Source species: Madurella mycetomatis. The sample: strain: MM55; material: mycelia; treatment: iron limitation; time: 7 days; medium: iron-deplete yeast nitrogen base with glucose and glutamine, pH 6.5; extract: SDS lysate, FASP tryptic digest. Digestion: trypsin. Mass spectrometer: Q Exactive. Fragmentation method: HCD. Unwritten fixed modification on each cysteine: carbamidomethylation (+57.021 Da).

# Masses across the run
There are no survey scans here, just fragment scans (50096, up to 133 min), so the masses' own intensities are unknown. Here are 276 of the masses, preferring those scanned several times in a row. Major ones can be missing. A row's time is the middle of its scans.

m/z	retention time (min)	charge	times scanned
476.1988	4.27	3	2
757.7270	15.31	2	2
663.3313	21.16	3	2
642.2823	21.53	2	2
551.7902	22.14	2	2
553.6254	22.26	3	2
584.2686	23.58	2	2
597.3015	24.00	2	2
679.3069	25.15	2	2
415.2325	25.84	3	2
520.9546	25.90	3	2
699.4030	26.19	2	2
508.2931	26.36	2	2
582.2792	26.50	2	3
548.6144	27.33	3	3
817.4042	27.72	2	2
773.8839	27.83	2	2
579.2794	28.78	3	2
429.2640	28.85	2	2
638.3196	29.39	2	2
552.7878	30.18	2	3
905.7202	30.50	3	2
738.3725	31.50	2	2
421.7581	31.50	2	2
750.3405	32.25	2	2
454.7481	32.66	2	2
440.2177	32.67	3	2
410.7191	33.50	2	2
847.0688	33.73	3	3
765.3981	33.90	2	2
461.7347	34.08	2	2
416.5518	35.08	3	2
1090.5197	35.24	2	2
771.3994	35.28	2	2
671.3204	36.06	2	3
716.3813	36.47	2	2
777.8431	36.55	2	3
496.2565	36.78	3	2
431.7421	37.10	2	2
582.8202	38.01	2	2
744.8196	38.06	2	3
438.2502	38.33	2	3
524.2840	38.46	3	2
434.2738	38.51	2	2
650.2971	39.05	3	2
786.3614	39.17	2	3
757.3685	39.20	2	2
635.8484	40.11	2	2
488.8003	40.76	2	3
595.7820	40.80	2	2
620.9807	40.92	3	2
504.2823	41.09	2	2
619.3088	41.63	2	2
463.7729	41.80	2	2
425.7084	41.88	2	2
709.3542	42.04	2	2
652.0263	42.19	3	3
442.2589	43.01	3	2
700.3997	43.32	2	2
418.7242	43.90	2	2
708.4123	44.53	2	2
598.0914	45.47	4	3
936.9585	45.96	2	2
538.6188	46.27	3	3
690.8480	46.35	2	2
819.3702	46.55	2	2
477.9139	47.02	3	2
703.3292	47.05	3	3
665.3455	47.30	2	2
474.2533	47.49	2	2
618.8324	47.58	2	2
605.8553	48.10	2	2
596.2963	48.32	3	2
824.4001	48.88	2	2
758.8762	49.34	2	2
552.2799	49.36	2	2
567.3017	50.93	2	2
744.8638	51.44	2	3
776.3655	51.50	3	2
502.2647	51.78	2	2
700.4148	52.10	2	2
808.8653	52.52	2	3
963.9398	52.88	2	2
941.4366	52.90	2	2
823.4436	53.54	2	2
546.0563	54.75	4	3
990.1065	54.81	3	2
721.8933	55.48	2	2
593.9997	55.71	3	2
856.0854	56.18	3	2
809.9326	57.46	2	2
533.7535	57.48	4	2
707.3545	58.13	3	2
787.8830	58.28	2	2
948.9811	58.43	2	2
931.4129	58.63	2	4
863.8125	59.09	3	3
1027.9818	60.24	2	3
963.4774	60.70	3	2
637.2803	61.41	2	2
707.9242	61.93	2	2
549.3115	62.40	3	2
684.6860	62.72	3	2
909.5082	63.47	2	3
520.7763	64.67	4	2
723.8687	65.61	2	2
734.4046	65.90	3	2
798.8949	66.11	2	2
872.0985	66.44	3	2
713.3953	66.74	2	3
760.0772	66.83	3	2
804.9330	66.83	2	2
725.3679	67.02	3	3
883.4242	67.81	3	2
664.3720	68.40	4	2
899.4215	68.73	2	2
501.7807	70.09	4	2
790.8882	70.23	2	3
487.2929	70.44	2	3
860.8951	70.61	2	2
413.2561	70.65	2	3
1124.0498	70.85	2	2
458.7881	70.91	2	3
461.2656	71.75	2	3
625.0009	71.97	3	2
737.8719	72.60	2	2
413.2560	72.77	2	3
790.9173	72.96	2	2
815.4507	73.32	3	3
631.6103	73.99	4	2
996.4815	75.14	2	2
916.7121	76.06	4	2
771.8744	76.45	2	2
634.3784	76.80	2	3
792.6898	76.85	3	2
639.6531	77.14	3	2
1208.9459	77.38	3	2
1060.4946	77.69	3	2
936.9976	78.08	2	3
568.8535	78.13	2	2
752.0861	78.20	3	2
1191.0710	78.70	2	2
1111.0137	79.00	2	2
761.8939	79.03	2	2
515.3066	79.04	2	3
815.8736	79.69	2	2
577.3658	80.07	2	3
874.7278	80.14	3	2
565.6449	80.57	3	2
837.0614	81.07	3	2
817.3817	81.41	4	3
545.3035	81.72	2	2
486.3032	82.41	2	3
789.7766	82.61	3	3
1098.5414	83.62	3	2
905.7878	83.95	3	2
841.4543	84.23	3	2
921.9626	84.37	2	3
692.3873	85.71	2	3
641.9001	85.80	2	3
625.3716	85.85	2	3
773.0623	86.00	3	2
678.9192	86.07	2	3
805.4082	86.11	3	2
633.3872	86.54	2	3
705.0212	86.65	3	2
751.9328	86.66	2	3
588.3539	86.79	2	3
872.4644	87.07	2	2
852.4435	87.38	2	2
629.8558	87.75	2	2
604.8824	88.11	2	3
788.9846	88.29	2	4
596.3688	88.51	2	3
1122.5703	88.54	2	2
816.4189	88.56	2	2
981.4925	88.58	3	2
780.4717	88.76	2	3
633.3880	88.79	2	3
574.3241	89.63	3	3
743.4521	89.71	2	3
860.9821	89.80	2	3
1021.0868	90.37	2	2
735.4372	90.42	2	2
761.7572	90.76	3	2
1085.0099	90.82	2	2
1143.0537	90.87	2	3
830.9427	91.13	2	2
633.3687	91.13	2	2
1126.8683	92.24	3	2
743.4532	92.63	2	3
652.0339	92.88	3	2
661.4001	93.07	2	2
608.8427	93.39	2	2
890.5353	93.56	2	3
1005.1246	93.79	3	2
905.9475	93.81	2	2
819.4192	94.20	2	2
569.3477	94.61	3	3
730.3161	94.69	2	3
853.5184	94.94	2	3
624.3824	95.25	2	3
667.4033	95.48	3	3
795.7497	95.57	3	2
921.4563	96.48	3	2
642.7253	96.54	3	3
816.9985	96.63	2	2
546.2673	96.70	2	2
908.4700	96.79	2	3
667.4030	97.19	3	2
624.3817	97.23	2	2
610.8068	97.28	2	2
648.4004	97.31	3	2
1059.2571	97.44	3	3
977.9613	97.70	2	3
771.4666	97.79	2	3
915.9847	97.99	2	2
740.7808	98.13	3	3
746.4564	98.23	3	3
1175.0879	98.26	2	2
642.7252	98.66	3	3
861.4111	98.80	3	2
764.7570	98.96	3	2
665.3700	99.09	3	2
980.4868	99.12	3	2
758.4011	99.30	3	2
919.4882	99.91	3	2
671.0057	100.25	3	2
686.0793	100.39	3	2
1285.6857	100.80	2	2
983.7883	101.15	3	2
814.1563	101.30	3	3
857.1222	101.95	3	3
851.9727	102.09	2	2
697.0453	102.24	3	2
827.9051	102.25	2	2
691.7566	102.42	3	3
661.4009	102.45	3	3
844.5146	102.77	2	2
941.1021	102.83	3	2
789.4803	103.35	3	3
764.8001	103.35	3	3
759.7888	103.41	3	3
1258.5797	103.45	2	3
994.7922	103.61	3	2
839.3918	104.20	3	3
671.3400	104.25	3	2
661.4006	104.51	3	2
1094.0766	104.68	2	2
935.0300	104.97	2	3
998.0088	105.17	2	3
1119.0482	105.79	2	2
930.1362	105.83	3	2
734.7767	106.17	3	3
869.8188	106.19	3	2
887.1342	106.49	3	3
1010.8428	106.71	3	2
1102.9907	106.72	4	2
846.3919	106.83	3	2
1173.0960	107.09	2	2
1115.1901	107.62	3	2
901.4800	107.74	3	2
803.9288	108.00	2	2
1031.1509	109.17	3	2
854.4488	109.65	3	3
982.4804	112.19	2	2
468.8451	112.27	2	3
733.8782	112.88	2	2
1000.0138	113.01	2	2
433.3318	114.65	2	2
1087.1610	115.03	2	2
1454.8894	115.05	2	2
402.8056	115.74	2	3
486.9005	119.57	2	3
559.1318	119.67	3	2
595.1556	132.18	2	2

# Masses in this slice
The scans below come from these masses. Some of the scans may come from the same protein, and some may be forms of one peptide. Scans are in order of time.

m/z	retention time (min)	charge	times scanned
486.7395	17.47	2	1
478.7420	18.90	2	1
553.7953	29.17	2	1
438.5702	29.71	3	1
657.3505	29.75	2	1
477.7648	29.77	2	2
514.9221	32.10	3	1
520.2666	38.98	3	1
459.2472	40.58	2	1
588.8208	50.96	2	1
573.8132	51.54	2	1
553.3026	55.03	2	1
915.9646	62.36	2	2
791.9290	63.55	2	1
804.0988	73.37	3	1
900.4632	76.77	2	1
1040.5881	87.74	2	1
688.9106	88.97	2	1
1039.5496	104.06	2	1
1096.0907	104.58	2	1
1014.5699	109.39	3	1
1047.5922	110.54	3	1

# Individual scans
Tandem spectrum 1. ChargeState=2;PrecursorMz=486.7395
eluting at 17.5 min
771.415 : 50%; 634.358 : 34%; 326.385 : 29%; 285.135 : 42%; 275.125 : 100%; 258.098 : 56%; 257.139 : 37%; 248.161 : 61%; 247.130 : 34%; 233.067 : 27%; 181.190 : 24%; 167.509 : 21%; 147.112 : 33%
Labelled peaks:
- y1+, 147.112
- a2+, 247.130
- y2+, 248.161
- HF-CO internal, 257.139
- b2+, 275.125
- HF internal, 285.135
- y6-CH4SO+, 634.358
- y7-CH4SO+, 771.415
Possible sequences:
#1 HHFM(ox)GVTK (90%)

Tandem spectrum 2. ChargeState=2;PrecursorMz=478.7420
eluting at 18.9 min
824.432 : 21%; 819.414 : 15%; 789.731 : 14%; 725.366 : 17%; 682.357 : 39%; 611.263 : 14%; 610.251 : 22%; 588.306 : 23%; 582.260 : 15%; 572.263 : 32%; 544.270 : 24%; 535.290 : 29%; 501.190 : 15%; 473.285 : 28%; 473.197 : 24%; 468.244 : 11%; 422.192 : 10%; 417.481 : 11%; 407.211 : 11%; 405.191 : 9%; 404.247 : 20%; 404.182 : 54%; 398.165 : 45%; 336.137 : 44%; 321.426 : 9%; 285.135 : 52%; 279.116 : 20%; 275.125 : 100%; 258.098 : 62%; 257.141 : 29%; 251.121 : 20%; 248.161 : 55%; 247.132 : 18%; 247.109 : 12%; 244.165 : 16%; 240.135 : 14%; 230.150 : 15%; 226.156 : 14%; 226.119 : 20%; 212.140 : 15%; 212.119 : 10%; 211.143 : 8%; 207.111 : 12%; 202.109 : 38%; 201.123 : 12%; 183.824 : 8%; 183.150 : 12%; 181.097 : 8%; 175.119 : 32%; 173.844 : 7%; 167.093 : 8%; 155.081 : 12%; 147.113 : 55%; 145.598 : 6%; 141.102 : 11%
Against scan 1, the neutral mass is about 16.00 Da lighter. Recurring here: scan 1's b2+, y1+ and y2+.
Labelled peaks:
- y1+, 147.113
- y2-H2O+, 230.150
- a2+, 247.132
- y2+, 248.161
- b2+, 275.125
- FMG internal, 336.137
- b3-H2O+, 404.182
- y4+, 404.247
- b3+, 422.192
- HFMG internal, 473.197
- y5+, 535.290
- a5+, 582.260
- b5+, 610.251
- y6+, 682.357
- y7+, 819.414
Possible sequences:
#1 HHFMGVTK (99%)

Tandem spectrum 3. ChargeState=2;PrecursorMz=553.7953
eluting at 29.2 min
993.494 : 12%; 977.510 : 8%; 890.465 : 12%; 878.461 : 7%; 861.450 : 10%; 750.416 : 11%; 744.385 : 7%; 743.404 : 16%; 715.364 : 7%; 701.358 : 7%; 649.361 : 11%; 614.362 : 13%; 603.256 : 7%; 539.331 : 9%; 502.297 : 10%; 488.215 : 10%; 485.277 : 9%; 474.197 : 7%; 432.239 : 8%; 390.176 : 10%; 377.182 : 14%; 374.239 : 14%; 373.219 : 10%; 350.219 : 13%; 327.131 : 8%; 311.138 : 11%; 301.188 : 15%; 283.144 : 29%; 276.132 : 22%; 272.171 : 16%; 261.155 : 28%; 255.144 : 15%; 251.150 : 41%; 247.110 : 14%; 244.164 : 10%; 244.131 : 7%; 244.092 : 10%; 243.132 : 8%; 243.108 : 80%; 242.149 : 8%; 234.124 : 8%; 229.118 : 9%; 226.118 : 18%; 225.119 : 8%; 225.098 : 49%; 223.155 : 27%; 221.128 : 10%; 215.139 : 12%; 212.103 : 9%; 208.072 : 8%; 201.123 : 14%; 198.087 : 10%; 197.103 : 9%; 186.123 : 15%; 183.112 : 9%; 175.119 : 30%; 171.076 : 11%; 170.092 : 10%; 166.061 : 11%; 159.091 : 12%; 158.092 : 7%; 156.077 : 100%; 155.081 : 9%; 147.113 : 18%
Labelled peaks:
- y1+, 147.113
- a2+, 201.123
- b2+, 229.118
- y2-NH3+, 244.131
- y2+, 261.155
- y3+, 374.239
- y4-NH3+, 485.277
- y4+, 502.297
- y5+, 649.361
- y6+, 750.416
- y7-NH3+, 861.450
- y7+, 878.461
- y8+, 993.494
Possible sequences:
#1 IDQTFQINK (99%)

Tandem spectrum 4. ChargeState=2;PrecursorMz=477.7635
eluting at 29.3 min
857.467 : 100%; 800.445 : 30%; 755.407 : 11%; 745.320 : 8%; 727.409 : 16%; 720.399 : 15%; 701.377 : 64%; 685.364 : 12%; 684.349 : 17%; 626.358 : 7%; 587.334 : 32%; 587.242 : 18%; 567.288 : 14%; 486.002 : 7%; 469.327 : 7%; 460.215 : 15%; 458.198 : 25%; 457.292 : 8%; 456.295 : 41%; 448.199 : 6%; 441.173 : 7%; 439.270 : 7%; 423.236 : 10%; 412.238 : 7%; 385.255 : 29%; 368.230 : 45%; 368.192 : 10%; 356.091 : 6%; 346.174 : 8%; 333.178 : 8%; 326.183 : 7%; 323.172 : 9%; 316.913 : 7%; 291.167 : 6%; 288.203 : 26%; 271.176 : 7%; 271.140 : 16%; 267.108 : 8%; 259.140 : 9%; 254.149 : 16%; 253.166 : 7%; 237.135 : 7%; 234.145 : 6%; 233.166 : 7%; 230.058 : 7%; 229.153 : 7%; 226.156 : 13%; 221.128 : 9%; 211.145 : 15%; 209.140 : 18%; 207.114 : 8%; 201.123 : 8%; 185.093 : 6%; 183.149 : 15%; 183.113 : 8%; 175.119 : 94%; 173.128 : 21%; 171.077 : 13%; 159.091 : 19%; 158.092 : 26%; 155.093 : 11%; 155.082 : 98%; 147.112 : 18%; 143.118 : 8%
Labelled peaks:
- b2+, 155.082
- y1-NH3+, 158.092
- y1+, 175.119
- PL-CO internal, 183.149
- PL internal, 211.145
- a3+, 226.156
- b3+, 254.149
- GVN internal, 271.140
- y2-NH3+, 271.176
- y2+, 288.203
- b4+, 368.192
- y3-NH3+, 368.230
- y3+, 385.255
- y4-NH3+, 439.270
- y4+, 456.295
- y5+, 587.334
- y6-NH3+, 684.349
- y6+, 701.377
- y7+, 800.445
- y8+, 857.467
Possible sequences:
#1 PGVNMAPLR (99%)

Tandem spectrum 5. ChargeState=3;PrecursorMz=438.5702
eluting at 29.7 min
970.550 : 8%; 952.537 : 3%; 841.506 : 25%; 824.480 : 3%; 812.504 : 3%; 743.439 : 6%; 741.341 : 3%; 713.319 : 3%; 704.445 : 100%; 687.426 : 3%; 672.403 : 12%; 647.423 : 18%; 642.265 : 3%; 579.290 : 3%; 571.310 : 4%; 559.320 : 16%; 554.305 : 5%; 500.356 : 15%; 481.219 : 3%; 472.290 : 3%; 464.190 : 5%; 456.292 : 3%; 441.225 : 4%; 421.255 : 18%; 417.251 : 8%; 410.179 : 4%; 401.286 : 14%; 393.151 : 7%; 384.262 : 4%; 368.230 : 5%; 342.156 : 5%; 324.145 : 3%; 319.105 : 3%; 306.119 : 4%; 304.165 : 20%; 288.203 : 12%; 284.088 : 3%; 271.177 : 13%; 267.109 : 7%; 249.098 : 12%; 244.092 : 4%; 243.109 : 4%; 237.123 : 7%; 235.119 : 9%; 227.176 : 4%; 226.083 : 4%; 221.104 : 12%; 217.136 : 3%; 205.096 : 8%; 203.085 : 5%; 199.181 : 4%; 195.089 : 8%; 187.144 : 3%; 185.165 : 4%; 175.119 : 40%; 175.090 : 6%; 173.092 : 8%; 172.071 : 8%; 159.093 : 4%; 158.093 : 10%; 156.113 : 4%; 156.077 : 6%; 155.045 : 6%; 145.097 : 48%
Labelled peaks:
- a2+, 145.097
- y1-NH3+, 158.093
- GN internal, 172.071
- b2+, 173.092
- y1+, 175.119
- HG internal, 195.089
- IL-CO internal, 199.181
- GF internal, 205.096
- NE-H2O internal, 226.083
- IL internal, 227.176
- AGN internal, 243.109
- NE internal, 244.092
- EH-H2O internal, 249.098
- EH internal, 267.109
- y2-NH3+, 271.177
- y2+, 288.203
- GFV internal, 304.165
- HGF internal, 342.156
- y3-NH3+, 384.262
- y3+, 401.286
- GFVI internal, 417.251
- y7++, 421.255
- HGFV internal, 441.225
- y4+, 500.356
- y10++, 571.310
- y5+, 647.423
- y6+, 704.445
- y7-NH3+, 824.480
- y7+, 841.506
- y8-H2O+, 952.537
- y8+, 970.550
Possible sequences:
#1 TAGNEHGFVILR (99%)

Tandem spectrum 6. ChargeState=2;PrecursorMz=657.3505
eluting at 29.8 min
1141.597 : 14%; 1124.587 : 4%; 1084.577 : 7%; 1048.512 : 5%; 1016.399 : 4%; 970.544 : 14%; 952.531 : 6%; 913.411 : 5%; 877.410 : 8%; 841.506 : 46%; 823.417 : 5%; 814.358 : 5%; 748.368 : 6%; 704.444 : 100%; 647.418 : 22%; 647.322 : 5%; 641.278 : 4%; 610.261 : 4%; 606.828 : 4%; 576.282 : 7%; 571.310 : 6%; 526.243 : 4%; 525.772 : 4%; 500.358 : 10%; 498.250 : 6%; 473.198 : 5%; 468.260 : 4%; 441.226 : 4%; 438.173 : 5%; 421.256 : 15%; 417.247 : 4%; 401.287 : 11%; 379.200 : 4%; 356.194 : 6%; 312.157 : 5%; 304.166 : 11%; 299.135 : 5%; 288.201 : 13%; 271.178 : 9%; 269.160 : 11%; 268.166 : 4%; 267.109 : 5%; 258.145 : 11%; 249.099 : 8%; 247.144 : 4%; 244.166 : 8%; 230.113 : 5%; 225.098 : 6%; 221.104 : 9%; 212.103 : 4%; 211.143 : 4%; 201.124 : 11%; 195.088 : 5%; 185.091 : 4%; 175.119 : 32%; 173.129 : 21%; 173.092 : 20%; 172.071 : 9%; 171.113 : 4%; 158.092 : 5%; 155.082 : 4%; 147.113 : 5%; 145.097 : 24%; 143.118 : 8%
Same neutral mass as scan 5, in a different charge state and at about the same time. Recurring here: that scan's y3+, y4+, y5+, y6+, y7+, y7++, y8+ and y10++.
Labelled peaks:
- a2+, 145.097
- b2-H2O+, 155.082
- y1-NH3+, 158.092
- GN internal, 172.071
- b2+, 173.092
- y1+, 175.119
- HG internal, 195.088
- b3-H2O+, 212.103
- b3+, 230.113
- FV internal, 247.144
- EH-H2O internal, 249.099
- EH internal, 267.109
- y2-NH3+, 271.178
- y2+, 288.201
- GFV internal, 304.166
- y3+, 401.287
- GFVI internal, 417.247
- y7++, 421.256
- GNEH internal, 438.173
- HGFV internal, 441.226
- b5+, 473.198
- y4+, 500.358
- y10++, 571.310
- y11++, 606.828
- b6+, 610.261
- y5+, 647.418
- y6+, 704.444
- b8+, 814.358
- y7+, 841.506
- b9+, 913.411
- y8-H2O+, 952.531
- y8+, 970.544
- y9+, 1084.577
- y10-NH3+, 1124.587
- y10+, 1141.597
Possible sequences:
#1 TAGNEHGFVILR (99%)

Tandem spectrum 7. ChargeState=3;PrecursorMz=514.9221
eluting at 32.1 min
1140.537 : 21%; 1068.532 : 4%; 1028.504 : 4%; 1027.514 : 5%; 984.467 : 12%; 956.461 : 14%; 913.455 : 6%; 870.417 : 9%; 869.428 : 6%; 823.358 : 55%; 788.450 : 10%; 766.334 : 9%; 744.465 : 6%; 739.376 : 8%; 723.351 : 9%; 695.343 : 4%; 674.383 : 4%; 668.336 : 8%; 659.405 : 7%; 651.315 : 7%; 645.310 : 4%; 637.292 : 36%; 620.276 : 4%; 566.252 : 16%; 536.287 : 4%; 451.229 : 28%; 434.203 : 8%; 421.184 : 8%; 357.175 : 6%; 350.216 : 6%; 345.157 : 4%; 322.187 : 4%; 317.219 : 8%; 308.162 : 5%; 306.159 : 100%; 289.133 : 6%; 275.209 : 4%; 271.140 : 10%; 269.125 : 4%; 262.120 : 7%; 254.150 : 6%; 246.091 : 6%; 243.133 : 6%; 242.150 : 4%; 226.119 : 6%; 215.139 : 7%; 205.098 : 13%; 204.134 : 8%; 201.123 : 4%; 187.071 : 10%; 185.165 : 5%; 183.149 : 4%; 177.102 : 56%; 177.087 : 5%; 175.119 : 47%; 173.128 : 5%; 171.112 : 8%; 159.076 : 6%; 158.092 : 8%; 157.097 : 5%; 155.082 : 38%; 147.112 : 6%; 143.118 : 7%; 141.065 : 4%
Relative to scan 4, this peptide measures about 588.23 Da heavier. The peaks in common include scan 4's b2+, b3+ and y1+.
Labelled peaks:
- b2+, 155.082
- y1-NH3+, 158.092
- y1+, 175.119
- b3+, 254.150
- GVN internal, 271.140
- y2-NH3+, 289.133
- y2+, 306.159
- VNM internal, 345.157
- y3+, 421.184
- y11++, 645.310
- PLRADD internal, 668.336
- y13++, 723.351
- y8-NH3+, 956.461
Possible sequences:
#1 PGVNMAPLRADDMR (90%)
Likely interfering peptide: GFGEADFER, charge 2, m/z 514.23; its peaks: b2+ 205.098, b3+ 262.120, y3+ 451.229, y5+ 637.292, y6+ 766.334, y7+ 823.358

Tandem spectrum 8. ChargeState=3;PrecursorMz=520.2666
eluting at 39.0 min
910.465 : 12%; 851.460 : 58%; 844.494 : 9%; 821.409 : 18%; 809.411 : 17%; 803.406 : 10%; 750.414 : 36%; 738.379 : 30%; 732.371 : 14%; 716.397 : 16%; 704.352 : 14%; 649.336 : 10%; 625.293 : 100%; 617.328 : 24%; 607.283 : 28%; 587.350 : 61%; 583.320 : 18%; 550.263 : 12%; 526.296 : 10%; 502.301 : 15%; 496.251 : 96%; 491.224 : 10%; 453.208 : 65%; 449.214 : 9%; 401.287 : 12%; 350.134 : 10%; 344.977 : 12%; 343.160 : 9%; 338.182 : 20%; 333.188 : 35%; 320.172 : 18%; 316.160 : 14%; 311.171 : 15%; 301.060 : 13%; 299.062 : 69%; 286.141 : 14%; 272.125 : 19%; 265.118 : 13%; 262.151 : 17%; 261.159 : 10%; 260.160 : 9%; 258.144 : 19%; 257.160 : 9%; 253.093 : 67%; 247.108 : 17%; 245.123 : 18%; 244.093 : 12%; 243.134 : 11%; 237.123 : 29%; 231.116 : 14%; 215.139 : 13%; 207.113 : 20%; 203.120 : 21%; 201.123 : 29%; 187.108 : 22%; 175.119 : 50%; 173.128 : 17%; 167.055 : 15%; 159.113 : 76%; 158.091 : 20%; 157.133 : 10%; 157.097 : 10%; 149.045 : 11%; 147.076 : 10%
Labelled peaks:
- y1-NH3+, 158.091
- a2+, 173.128
- y1+, 175.119
- b2+, 201.123
- IE-CO internal, 215.139
- IE internal, 243.134
- y2-NH3+, 245.123
- HD internal, 253.093
- y2+, 262.151
- y3-NH3+, 316.160
- b3-H2O+, 320.172
- y3+, 333.188
- b3+, 338.182
- HDPV internal, 449.214
- b4+, 453.208
- y4+, 496.251
- b5+, 550.263
- y5-H2O+, 607.283
- y5+, 625.293
- b6+, 649.336
- b7-H2O+, 732.371
- y6+, 738.379
- b8-H2O+, 803.406
- y7+, 809.411
- b8+, 821.409
- y8+, 910.465
Possible sequences:
#1 SIHDPVTAIEYASR (99%)

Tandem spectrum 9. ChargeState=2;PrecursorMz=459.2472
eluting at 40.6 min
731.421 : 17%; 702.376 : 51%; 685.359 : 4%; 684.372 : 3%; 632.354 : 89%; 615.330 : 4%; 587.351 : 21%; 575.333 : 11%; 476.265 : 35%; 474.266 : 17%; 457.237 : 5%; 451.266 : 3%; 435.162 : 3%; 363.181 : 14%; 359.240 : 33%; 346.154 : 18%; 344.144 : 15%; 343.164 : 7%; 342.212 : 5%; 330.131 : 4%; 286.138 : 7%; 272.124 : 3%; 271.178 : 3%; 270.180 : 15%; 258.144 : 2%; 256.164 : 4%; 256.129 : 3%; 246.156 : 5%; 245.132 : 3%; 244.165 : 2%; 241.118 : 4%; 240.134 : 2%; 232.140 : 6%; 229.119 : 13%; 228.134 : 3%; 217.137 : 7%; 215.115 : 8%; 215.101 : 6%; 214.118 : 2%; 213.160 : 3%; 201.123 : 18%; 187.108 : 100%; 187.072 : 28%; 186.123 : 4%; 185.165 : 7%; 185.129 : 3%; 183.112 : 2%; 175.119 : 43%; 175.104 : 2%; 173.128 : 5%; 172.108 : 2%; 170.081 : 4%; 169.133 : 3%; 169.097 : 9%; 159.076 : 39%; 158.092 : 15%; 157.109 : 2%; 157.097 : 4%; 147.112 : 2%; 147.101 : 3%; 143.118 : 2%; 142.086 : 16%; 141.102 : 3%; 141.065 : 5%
Labelled peaks:
- VG internal, 157.097
- y1-H2O+, 157.109
- y1-NH3+, 158.092
- a2+, 159.076
- y1+, 175.119
- VI-CO internal, 185.165
- b2+, 187.072
- VI internal, 213.160
- y2-NH3+, 215.115
- IM-CO internal, 217.137
- AVG internal, 228.134
- y2+, 232.140
- IM internal, 245.132
- VGV internal, 256.164
- a3+, 258.144
- GVI internal, 270.180
- b3+, 286.138
- b4+, 343.164
- y3-NH3+, 346.154
- y3+, 363.181
- y4+, 476.265
- y5+, 575.333
- y6-NH3+, 615.330
- y6+, 632.354
- y7+, 731.421
Possible sequences:
#1 DAVGVIMGR (99%)

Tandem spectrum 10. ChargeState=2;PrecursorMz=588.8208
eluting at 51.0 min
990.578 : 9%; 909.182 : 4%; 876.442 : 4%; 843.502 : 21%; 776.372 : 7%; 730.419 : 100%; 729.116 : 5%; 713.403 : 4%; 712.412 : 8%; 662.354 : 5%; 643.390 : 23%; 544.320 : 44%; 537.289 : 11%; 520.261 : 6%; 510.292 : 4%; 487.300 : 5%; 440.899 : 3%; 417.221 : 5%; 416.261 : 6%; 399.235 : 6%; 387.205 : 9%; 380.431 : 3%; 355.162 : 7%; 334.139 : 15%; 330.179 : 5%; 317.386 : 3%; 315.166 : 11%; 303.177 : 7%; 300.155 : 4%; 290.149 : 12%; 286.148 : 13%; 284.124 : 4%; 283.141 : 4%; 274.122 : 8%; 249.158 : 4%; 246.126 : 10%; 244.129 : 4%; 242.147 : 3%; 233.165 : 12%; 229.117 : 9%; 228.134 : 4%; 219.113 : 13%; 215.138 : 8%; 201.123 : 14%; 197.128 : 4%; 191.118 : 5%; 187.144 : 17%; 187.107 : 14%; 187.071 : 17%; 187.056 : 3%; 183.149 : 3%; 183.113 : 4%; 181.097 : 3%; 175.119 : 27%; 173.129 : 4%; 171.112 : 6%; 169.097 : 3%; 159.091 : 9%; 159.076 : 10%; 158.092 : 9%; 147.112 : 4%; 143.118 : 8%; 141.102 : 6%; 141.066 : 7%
Labelled peaks:
- IG-CO internal, 143.118
- y1-NH3+, 158.092
- a2+, 159.076
- SV-H2O internal, 169.097
- IG internal, 171.112
- IS-CO internal, 173.129
- y1+, 175.119
- IS-H2O internal, 183.113
- b2+, 187.071
- SV internal, 187.107
- IS internal, 201.123
- VGA internal, 228.134
- SVG internal, 244.129
- y3-NH3+, 286.148
- y3+, 303.177
- SVGA internal, 315.166
- b3+, 334.139
- y4-NH3+, 399.235
- y4+, 416.261
- y5+, 487.300
- y6+, 544.320
- y7+, 643.390
- y8-H2O+, 712.412
- y8-NH3+, 713.403
- y8+, 730.419
- y9+, 843.502
- y10+, 990.578
Possible sequences:
#1 ADFISVGAIGAR (99%)

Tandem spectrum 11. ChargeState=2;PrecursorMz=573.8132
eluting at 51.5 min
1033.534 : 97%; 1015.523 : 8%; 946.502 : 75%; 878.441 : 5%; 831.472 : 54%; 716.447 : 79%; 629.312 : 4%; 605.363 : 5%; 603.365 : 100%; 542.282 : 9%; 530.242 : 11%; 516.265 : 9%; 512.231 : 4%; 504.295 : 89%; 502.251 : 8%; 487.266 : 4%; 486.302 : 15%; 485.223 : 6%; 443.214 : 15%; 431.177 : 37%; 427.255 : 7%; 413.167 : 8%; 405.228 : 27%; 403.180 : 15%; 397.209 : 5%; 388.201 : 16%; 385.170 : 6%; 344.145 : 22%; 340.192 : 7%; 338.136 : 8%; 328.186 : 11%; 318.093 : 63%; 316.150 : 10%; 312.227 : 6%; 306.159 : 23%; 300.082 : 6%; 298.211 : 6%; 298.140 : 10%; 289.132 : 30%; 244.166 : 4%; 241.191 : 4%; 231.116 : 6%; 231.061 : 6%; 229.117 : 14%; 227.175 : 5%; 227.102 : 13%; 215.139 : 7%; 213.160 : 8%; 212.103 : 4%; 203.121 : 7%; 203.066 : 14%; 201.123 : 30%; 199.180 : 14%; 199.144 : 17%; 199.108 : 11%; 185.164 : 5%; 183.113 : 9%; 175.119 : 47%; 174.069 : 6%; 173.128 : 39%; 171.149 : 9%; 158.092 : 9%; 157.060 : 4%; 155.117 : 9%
Labelled peaks:
- y1-NH3+, 158.092
- VV-CO internal, 171.149
- a2+, 173.128
- y1+, 175.119
- b2-H2O+, 183.113
- LV-CO internal, 185.164
- VV internal, 199.144
- b2+, 201.123
- SD internal, 203.066
- VM-CO internal, 203.121
- LV internal, 213.160
- DL internal, 229.117
- DD internal, 231.061
- VM internal, 231.116
- y2-NH3+, 289.132
- b3-H2O+, 298.140
- VVV internal, 298.211
- SDD-H2O internal, 300.082
- y2+, 306.159
- LVV internal, 312.227
- b3+, 316.150
- SDD internal, 318.093
- DLV internal, 328.186
- DDL internal, 344.145
- y3-NH3+, 388.201
- a4+, 403.180
- y3+, 405.228
- b4-H2O+, 413.167
- DLVV internal, 427.255
- b4+, 431.177
- DDLV internal, 443.214
- y4-NH3+, 487.266
- y4+, 504.295
- y5+, 603.365
- y6+, 716.447
- y7+, 831.472
- y8+, 946.502
- y9-H2O+, 1015.523
- y9+, 1033.534
Possible sequences:
#1 LSDDLVVVMR (99%)

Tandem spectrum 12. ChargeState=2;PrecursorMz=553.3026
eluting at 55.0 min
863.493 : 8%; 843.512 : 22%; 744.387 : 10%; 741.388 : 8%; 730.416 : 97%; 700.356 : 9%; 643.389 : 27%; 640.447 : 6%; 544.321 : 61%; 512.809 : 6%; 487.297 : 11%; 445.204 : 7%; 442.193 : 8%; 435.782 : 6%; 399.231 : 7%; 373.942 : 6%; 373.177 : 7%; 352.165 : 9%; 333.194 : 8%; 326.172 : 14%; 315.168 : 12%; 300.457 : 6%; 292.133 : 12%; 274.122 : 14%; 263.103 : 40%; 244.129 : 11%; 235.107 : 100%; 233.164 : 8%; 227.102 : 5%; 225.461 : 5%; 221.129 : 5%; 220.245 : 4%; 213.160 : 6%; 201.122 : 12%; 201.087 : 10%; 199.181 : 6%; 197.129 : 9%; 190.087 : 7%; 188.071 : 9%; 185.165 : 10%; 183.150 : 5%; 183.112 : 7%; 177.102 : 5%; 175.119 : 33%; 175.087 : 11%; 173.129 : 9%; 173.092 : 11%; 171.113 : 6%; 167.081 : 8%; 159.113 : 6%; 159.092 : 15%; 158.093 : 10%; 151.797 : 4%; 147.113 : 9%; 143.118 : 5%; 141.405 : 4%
Compared with scan 10, the neutral mass is about 71.04 Da lighter. Shared peaks include scan 10's y1+, y5+, y6+, y7+, y8+ and y9+. Shifted by that mass: that scan's b3+ to 263.103 (b2+ here).
Labelled peaks:
- IG-CO internal, 143.118
- y1-NH3+, 158.093
- IG internal, 171.113
- IS-CO internal, 173.129
- y1+, 175.119
- IS-H2O internal, 183.112
- IS internal, 201.122
- a2+, 235.107
- SVG internal, 244.129
- b2+, 263.103
- SVGA internal, 315.168
- y4-NH3+, 399.231
- b4-H2O+, 445.204
- y5+, 487.297
- y6+, 544.321
- y7+, 643.389
- y8+, 730.416
- y9+, 843.512
Possible sequences:
#1 DFISVGAIGAR (99%)

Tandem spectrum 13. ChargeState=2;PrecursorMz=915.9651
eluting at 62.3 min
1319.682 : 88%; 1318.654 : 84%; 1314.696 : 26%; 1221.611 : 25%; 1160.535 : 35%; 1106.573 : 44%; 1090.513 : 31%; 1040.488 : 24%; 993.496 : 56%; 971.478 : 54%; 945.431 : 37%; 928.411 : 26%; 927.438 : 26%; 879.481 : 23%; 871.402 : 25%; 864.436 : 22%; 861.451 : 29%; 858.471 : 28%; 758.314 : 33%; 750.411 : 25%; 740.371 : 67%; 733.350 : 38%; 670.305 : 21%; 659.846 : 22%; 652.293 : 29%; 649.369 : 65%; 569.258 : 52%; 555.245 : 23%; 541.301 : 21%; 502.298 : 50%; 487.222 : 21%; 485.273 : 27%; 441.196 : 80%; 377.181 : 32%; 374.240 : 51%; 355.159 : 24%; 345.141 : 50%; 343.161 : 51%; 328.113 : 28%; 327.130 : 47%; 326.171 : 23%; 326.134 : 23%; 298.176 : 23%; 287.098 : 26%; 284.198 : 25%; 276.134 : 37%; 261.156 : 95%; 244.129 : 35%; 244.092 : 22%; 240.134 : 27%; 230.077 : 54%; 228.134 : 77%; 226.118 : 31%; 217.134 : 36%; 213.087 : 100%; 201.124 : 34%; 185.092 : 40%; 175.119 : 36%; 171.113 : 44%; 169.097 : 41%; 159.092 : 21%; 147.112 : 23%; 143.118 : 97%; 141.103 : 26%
Compared with scan 3, this peptide measures about 724.34 Da heavier. The peaks in common include that scan's y1+, y2+, y3+, y4+, y5+, y6+ and y8+.
Labelled peaks:
- a2+, 143.118
- y1+, 147.112
- b2+, 171.113
- y2-NH3+, 244.129
- y2+, 261.156
- b3+, 284.198
- PDI internal, 326.171
- NDP internal, 327.130
- DPD internal, 328.113
- IND internal, 343.161
- DQT internal, 345.141
- y3+, 374.240
- QTF internal, 377.181
- DPDI internal, 441.196
- y4-NH3+, 485.273
- y4+, 502.298
- PDIDQ internal, 569.258
- y5+, 649.369
- y11++, 659.846
- PDIDQT internal, 670.305
- y6+, 750.411
- y7-NH3+, 861.451
- y8+, 993.496
- y9+, 1106.573
- y10+, 1221.611
- y11+, 1318.654
Possible sequences:
#1 GLINDPDIDQTFQINK (99%)

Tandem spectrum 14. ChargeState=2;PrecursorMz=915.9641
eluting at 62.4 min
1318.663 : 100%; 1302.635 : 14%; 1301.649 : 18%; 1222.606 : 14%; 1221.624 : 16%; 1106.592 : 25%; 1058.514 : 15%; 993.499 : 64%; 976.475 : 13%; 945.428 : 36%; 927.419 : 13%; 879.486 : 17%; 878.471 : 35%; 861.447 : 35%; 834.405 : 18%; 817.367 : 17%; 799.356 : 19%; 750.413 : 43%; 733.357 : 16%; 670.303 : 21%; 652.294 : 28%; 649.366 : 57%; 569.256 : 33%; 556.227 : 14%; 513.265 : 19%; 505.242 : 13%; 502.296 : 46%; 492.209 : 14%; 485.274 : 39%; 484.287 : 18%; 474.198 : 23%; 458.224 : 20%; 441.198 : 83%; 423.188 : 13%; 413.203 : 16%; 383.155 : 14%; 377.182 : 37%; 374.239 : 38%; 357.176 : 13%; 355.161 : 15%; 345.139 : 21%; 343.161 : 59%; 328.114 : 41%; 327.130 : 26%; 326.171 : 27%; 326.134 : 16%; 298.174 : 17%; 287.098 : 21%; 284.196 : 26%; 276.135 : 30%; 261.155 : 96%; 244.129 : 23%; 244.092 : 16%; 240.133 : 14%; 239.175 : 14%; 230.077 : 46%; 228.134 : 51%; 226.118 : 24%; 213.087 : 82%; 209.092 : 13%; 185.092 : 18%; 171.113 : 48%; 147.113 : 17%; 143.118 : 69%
Same precursor as scan 13 and at about the same time. Recurring here: scan 13's y2+, y3+, y4+, y5+, y6+, y8+, y9+ and y11+.
Labelled peaks:
- a2+, 143.118
- y1+, 147.113
- b2+, 171.113
- DP-CO internal, 185.092
- DP internal, 213.087
- IN internal, 228.134
- ND internal, 230.077
- DQ internal, 244.092
- y2-NH3+, 244.129
- y2+, 261.155
- FQ internal, 276.135
- b3+, 284.196
- PDI internal, 326.171
- NDP internal, 327.130
- DPD internal, 328.114
- IND internal, 343.161
- DQT internal, 345.139
- IDQ internal, 357.176
- y3+, 374.239
- QTF internal, 377.182
- DPDI internal, 441.198
- IDQT internal, 458.224
- y4-H2O+, 484.287
- y4-NH3+, 485.274
- DQTF internal, 492.209
- y4+, 502.296
- QTFQ internal, 505.242
- b5+, 513.265
- PDIDQ internal, 569.256
- y5+, 649.366
- PDIDQT internal, 670.303
- y6+, 750.413
- y7-NH3+, 861.447
- y7+, 878.471
- y8-NH3+, 976.475
- y8+, 993.499
- y9+, 1106.592
- y11+, 1318.663
Possible sequences:
#1 GLINDPDIDQTFQINK (99%)

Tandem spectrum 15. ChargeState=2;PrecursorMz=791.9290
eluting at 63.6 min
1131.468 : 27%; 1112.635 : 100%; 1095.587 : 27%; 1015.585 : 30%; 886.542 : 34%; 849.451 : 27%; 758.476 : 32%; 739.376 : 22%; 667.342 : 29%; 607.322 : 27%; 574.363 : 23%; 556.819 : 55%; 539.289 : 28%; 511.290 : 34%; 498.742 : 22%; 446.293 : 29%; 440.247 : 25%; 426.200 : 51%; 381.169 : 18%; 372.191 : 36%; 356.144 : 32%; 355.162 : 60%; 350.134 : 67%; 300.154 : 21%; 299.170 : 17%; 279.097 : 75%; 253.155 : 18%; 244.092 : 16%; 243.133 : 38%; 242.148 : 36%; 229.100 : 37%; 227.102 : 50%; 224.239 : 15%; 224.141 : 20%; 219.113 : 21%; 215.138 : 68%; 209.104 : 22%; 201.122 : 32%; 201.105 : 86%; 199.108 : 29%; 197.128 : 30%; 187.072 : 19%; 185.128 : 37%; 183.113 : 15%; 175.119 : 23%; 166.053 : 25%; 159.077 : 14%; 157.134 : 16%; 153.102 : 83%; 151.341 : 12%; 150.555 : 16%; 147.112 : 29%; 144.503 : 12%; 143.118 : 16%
Labelled peaks:
- y1+, 147.112
- a2+, 215.138
- b2+, 243.133
- PEQ internal, 355.162
- PEQA internal, 426.200
- y4+, 446.293
- y10++, 556.819
- y5+, 574.363
- PEQALQ internal, 667.342
- y7+, 758.476
- y8+, 886.542
- y9+, 1015.585
- y10-NH3+, 1095.587
- y10+, 1112.635
Possible sequences:
#1 EIPMPEQALQTVVK (99%)

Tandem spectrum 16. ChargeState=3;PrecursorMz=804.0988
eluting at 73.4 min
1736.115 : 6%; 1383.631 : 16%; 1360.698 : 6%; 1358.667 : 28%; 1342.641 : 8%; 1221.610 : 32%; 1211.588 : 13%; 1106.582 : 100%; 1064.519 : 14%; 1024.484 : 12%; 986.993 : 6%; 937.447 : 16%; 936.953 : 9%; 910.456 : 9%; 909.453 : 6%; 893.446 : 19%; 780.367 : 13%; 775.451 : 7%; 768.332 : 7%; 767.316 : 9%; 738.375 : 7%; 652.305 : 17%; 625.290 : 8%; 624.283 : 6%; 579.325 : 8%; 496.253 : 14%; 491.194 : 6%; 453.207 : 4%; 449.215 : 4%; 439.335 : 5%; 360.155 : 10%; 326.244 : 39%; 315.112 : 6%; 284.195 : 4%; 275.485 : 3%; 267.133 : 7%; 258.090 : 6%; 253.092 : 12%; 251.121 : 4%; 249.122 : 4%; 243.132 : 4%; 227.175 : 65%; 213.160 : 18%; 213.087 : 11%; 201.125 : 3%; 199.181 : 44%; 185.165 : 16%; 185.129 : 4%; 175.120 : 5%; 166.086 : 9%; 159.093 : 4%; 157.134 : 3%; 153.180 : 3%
Against scan 8, the neutral mass is about 851.50 Da heavier. Recurring here: that scan's y1+, y4+, y5+, y6+ and y8+.
Labelled peaks:
- AI-CO internal, 157.134
- y1+, 175.120
- AI internal, 185.129
- LV-CO internal, 185.165
- a2+, 199.181
- SI internal, 201.125
- DP internal, 213.087
- LV internal, 213.160
- b2+, 227.175
- IE internal, 243.132
- HD internal, 253.092
- PC internal, 258.090
- GPC internal, 315.112
- b3+, 326.244
- b4+, 439.335
- HDPV internal, 449.215
- SIHD internal, 453.207
- y4+, 496.253
- y5+, 625.290
- y6+, 738.375
- y8-NH3+, 893.446
- y8+, 910.456
- y17++, 936.953
- y17++ M+1, 937.447
- y10+, 1106.582
- y11+, 1221.610
- y12+, 1358.667
Possible sequences:
#1 LLVIVGPCSIHDPVTAIEYASR (99%)

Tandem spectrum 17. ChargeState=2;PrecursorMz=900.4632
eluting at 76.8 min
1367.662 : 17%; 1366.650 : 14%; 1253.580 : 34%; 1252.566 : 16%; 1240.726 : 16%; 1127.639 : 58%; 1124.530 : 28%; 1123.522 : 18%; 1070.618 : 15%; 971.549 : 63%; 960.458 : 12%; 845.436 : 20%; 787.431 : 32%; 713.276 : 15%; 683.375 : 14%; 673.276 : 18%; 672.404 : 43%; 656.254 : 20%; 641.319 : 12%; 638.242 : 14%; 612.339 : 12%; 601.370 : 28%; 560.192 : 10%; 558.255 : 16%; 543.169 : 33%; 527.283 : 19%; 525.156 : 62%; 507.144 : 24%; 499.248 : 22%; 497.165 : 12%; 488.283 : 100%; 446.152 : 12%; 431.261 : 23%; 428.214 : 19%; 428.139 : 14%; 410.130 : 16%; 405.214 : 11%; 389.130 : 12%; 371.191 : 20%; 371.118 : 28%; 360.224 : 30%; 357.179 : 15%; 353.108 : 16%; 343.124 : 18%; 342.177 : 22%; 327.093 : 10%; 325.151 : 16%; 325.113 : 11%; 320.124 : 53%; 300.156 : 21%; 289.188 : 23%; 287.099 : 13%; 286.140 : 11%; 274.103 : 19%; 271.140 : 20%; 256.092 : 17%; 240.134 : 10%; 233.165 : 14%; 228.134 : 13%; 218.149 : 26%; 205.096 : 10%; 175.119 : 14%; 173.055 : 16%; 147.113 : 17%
Labelled peaks:
- y1+, 147.113
- b2+, 173.055
- y2+, 218.149
- NL internal, 228.134
- b3-H2O+, 256.092
- GAAA internal, 271.140
- b3+, 274.103
- DGN internal, 287.099
- y3+, 289.188
- AID internal, 300.156
- GNLG internal, 342.177
- DAIG internal, 357.179
- y4+, 360.224
- b4-H2O+, 371.118
- AIDA internal, 371.191
- b4+, 389.130
- b5-H2O+, 428.139
- y5+, 431.261
- b5+, 446.152
- y6+, 488.283
- b6-NH3+, 543.169
- b6+, 560.192
- y7+, 601.370
- b7-NH3+, 656.254
- y8+, 672.404
- b7+, 673.276
- b8-NH3+, 713.276
- y9+, 787.431
- y11+, 971.549
- y12+, 1070.618
- y13+, 1127.639
- y14+, 1240.726
Possible sequences:
#1 N(deam)GTDGNLGVAIDAIGAAAAK (95%)

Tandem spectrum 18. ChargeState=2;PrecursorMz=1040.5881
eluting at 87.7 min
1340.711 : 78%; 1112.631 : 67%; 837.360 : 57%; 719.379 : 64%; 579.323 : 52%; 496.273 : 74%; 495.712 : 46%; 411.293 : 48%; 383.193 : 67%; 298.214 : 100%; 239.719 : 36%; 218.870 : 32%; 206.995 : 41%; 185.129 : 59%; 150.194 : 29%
Labelled peaks:
- b2+, 185.129
- b3+, 298.214
- b4+, 411.293
- y10+, 1112.631
- y12+, 1340.711
Possible sequences:
#1 ALLISEIPMPEQALQTVVK (90%)

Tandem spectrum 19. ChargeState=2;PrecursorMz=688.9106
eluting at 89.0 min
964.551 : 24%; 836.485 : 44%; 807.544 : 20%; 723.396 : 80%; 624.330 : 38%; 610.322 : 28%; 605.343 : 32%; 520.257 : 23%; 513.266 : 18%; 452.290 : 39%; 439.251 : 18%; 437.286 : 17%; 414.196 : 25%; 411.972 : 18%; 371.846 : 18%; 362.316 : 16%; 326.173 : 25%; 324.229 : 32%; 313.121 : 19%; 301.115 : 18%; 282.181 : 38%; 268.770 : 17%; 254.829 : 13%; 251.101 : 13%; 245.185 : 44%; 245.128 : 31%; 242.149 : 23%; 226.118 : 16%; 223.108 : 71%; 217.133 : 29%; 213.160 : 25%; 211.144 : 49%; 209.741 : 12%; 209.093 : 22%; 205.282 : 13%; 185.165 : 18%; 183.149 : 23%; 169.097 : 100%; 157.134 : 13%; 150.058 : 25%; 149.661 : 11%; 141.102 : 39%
Labelled peaks:
- a2+, 185.165
- b2+, 213.160
- y2+, 245.185
- PAL internal, 282.181
- GQD internal, 301.115
- PLI internal, 324.229
- DPL internal, 326.173
- LGQD internal, 414.196
- PLIQ internal, 452.290
- b5+, 513.266
- b6+, 610.322
- b7+, 723.396
- b8+, 836.485
- b9+, 964.551
Possible sequences:
#1 VLGQDPLIQPALL (99%)

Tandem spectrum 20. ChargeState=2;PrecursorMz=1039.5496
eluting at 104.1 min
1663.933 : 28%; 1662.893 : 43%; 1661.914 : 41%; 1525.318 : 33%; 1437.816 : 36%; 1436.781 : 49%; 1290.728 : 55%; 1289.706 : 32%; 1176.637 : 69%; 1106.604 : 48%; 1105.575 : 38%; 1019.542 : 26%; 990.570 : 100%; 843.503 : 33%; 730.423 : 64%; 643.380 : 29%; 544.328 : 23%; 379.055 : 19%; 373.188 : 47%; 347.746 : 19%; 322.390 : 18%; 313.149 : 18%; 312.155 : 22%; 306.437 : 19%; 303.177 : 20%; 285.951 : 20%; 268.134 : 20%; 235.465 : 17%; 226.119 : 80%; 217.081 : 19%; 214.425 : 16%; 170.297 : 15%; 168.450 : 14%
Relative to scan 10, the neutral mass is about 901.46 Da heavier. Recurring here: scan 10's y3+, y6+, y7+, y8+, y9+ and y10+.
Labelled peaks:
- b2+, 217.081
- PQ internal, 226.119
- y3+, 303.177
- b3-H2O+, 312.155
- SPQ internal, 313.149
- PQF internal, 373.188
- y6+, 544.328
- y7+, 643.380
- y8+, 730.423
- y9+, 843.503
- y10+, 990.570
- y12+, 1176.637
- y13+, 1289.706
- y14+, 1436.781
- y16+, 1661.914
Possible sequences:
#1 DTISPQFLADFISVGAIGAR (99%)

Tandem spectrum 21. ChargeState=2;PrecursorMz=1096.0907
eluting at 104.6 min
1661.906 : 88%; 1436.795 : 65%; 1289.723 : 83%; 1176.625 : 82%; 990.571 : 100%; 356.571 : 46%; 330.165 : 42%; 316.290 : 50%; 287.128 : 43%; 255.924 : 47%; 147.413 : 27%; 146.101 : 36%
Compared with scan 20, the neutral mass is about 113.08 Da heavier. Recurring here: scan 20's y10+, y12+, y13+, y14+ and y16+. Moved by the same mass: that scan's b2+ to 330.165 (b3+ here).
Labelled peaks:
- b3+, 330.165
- y10+, 990.571
- y12+, 1176.625
- y13+, 1289.723
- y14+, 1436.795
- y16+, 1661.906
Possible sequences:
#1 LDTISPQFLADFISVGAIGAR (90%)

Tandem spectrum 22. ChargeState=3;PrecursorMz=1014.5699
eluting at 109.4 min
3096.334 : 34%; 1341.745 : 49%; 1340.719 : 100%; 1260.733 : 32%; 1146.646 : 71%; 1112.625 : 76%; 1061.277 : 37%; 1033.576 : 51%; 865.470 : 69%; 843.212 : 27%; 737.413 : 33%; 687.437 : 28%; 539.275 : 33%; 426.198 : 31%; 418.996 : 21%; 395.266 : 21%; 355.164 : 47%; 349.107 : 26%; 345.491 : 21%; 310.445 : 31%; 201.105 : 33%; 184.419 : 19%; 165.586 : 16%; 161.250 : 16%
Against scan 18, this peptide measures about 961.53 Da heavier. Recurring here: scan 18's y10+ and y12+. Shifted by that mass: that scan's b2+ to 1146.646 (b11+ here).
Labelled peaks:
- PALL internal, 395.266
- PEQA internal, 426.198
- y6+, 687.437
- b7+, 737.413
- b8+, 865.470
- y10+, 1112.625
- b11+, 1146.646
- y12+, 1340.719
Possible sequences:
#1 LGQDPLIQPALLISEIPMPEQALQTVVK (90%)

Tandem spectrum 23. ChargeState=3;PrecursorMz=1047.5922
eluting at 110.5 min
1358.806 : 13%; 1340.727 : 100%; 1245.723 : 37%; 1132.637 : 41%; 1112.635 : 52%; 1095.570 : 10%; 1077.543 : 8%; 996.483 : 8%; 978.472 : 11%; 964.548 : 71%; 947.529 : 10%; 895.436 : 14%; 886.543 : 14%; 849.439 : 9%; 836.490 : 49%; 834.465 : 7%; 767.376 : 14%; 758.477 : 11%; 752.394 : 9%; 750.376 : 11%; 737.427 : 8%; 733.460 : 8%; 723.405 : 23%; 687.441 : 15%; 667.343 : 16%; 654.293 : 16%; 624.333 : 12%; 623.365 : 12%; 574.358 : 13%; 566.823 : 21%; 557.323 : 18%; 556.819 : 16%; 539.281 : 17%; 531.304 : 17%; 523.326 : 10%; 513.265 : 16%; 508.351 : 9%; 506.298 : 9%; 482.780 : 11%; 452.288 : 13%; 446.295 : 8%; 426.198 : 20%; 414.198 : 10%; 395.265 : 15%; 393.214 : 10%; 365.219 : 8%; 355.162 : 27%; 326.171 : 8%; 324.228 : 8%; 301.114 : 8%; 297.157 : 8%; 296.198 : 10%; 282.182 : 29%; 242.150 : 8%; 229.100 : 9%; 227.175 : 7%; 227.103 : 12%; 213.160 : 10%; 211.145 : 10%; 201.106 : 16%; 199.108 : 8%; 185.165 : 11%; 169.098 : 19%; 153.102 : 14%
Against scan 22, the neutral mass is about 99.07 Da heavier. Shared peaks include that scan's y6+, y10+ and y12+. Moved by the same mass: scan 22's b7+ to 836.490 (b8+ here), b8+ to 964.548 (b9+ here), b11+ to 1245.723 (b12+ here).
Labelled peaks:
- PA internal, 169.098
- a2+, 185.165
- PE-CO internal, 199.108
- PM-CO internal, 201.106
- PL internal, 211.145
- b2+, 213.160
- PE internal, 227.103
- LI internal, 227.175
- PM internal, 229.100
- IQ internal, 242.150
- PAL internal, 282.182
- QPA internal, 297.157
- GQD internal, 301.114
- PLI internal, 324.228
- DPL internal, 326.171
- PEQ internal, 355.162
- PALL internal, 395.265
- LGQD internal, 414.198
- PEQA internal, 426.198
- y4+, 446.295
- PLIQ internal, 452.288
- PALLI internal, 508.351
- b5+, 513.265
- PEQAL internal, 539.281
- y10++, 556.819
- y10++ M+1, 557.323
- y5+, 574.358
- PMPEQA internal, 654.293
- PEQALQ internal, 667.343
- y6+, 687.441
- b7+, 723.405
- y7+, 758.477
- b8+, 836.490
- y8+, 886.543
- b9-NH3+, 947.529
- b9+, 964.548
- y10+, 1112.635
- b11+, 1132.637
- b12+, 1245.723
- y12+, 1340.727
- b13+, 1358.806
Possible sequences:
#1 VLGQDPLIQPALLISEIPMPEQALQTVVK (99%)

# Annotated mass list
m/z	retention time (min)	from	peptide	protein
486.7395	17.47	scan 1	HHFM(ox)GVTK	Phospho-2-dehydro-3-deoxyheptonate aldolase (A0A175VQ54)
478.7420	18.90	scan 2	HHFMGVTK	Phospho-2-dehydro-3-deoxyheptonate aldolase (A0A175VQ54)
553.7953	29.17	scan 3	IDQTFQINK	Phospho-2-dehydro-3-deoxyheptonate aldolase (A0A175VQ54)
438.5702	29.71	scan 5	TAGNEHGFVILR	Phospho-2-dehydro-3-deoxyheptonate aldolase (A0A175VQ54)
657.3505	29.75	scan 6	TAGNEHGFVILR	Phospho-2-dehydro-3-deoxyheptonate aldolase (A0A175VQ54)
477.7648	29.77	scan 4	PGVNMAPLR	Phospho-2-dehydro-3-deoxyheptonate aldolase (A0A175VQ54)
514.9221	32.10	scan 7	PGVNMAPLRADDMR	Phospho-2-dehydro-3-deoxyheptonate aldolase (A0A175VQ54)
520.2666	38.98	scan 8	SIHDPVTAIEYASR	Phospho-2-dehydro-3-deoxyheptonate aldolase (A0A175VQ54)
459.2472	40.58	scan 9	DAVGVIMGR	Phospho-2-dehydro-3-deoxyheptonate aldolase (A0A175VQ54)
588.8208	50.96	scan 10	ADFISVGAIGAR	Phospho-2-dehydro-3-deoxyheptonate aldolase (A0A175VQ54)
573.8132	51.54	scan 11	LSDDLVVVMR	Phospho-2-dehydro-3-deoxyheptonate aldolase (A0A175VQ54)
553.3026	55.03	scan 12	DFISVGAIGAR	Phospho-2-dehydro-3-deoxyheptonate aldolase (A0A175VQ54)
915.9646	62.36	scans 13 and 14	GLINDPDIDQTFQINK	Phospho-2-dehydro-3-deoxyheptonate aldolase (A0A175VQ54)
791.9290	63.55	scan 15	EIPMPEQALQTVVK	Phospho-2-dehydro-3-deoxyheptonate aldolase (A0A175VQ54)
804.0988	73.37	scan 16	LLVIVGPCSIHDPVTAIEYASR	Phospho-2-dehydro-3-deoxyheptonate aldolase (A0A175VQ54)
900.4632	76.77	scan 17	N(deam)GTDGNLGVAIDAIGAAAAK	Phospho-2-dehydro-3-deoxyheptonate aldolase (A0A175VQ54)
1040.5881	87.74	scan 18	ALLISEIPMPEQALQTVVK	Phospho-2-dehydro-3-deoxyheptonate aldolase (A0A175VQ54)
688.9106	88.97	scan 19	VLGQDPLIQPALL	Phospho-2-dehydro-3-deoxyheptonate aldolase (A0A175VQ54)
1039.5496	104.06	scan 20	DTISPQFLADFISVGAIGAR	Phospho-2-dehydro-3-deoxyheptonate aldolase (A0A175VQ54)
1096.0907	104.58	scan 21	LDTISPQFLADFISVGAIGAR	Phospho-2-dehydro-3-deoxyheptonate aldolase (A0A175VQ54)
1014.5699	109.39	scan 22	LGQDPLIQPALLISEIPMPEQALQTVVK	Phospho-2-dehydro-3-deoxyheptonate aldolase (A0A175VQ54)
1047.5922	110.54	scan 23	VLGQDPLIQPALLISEIPMPEQALQTVVK	Phospho-2-dehydro-3-deoxyheptonate aldolase (A0A175VQ54)

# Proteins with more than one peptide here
- Scans 1, 2, 3, 4, 5, 6, 7, 8, 9, 10, 11, 12, 13, 14, 15, 16, 17, 18, 19, 20, 21, 22 and 23: 20 peptides of Phospho-2-dehydro-3-deoxyheptonate aldolase (MMYC01_209645, A0A175VQ54). These scans cover residues 2-44, 48-56, 60-81, 89-98, 112-127, 151-171, 193-220 and 229-240 of its 378 residues.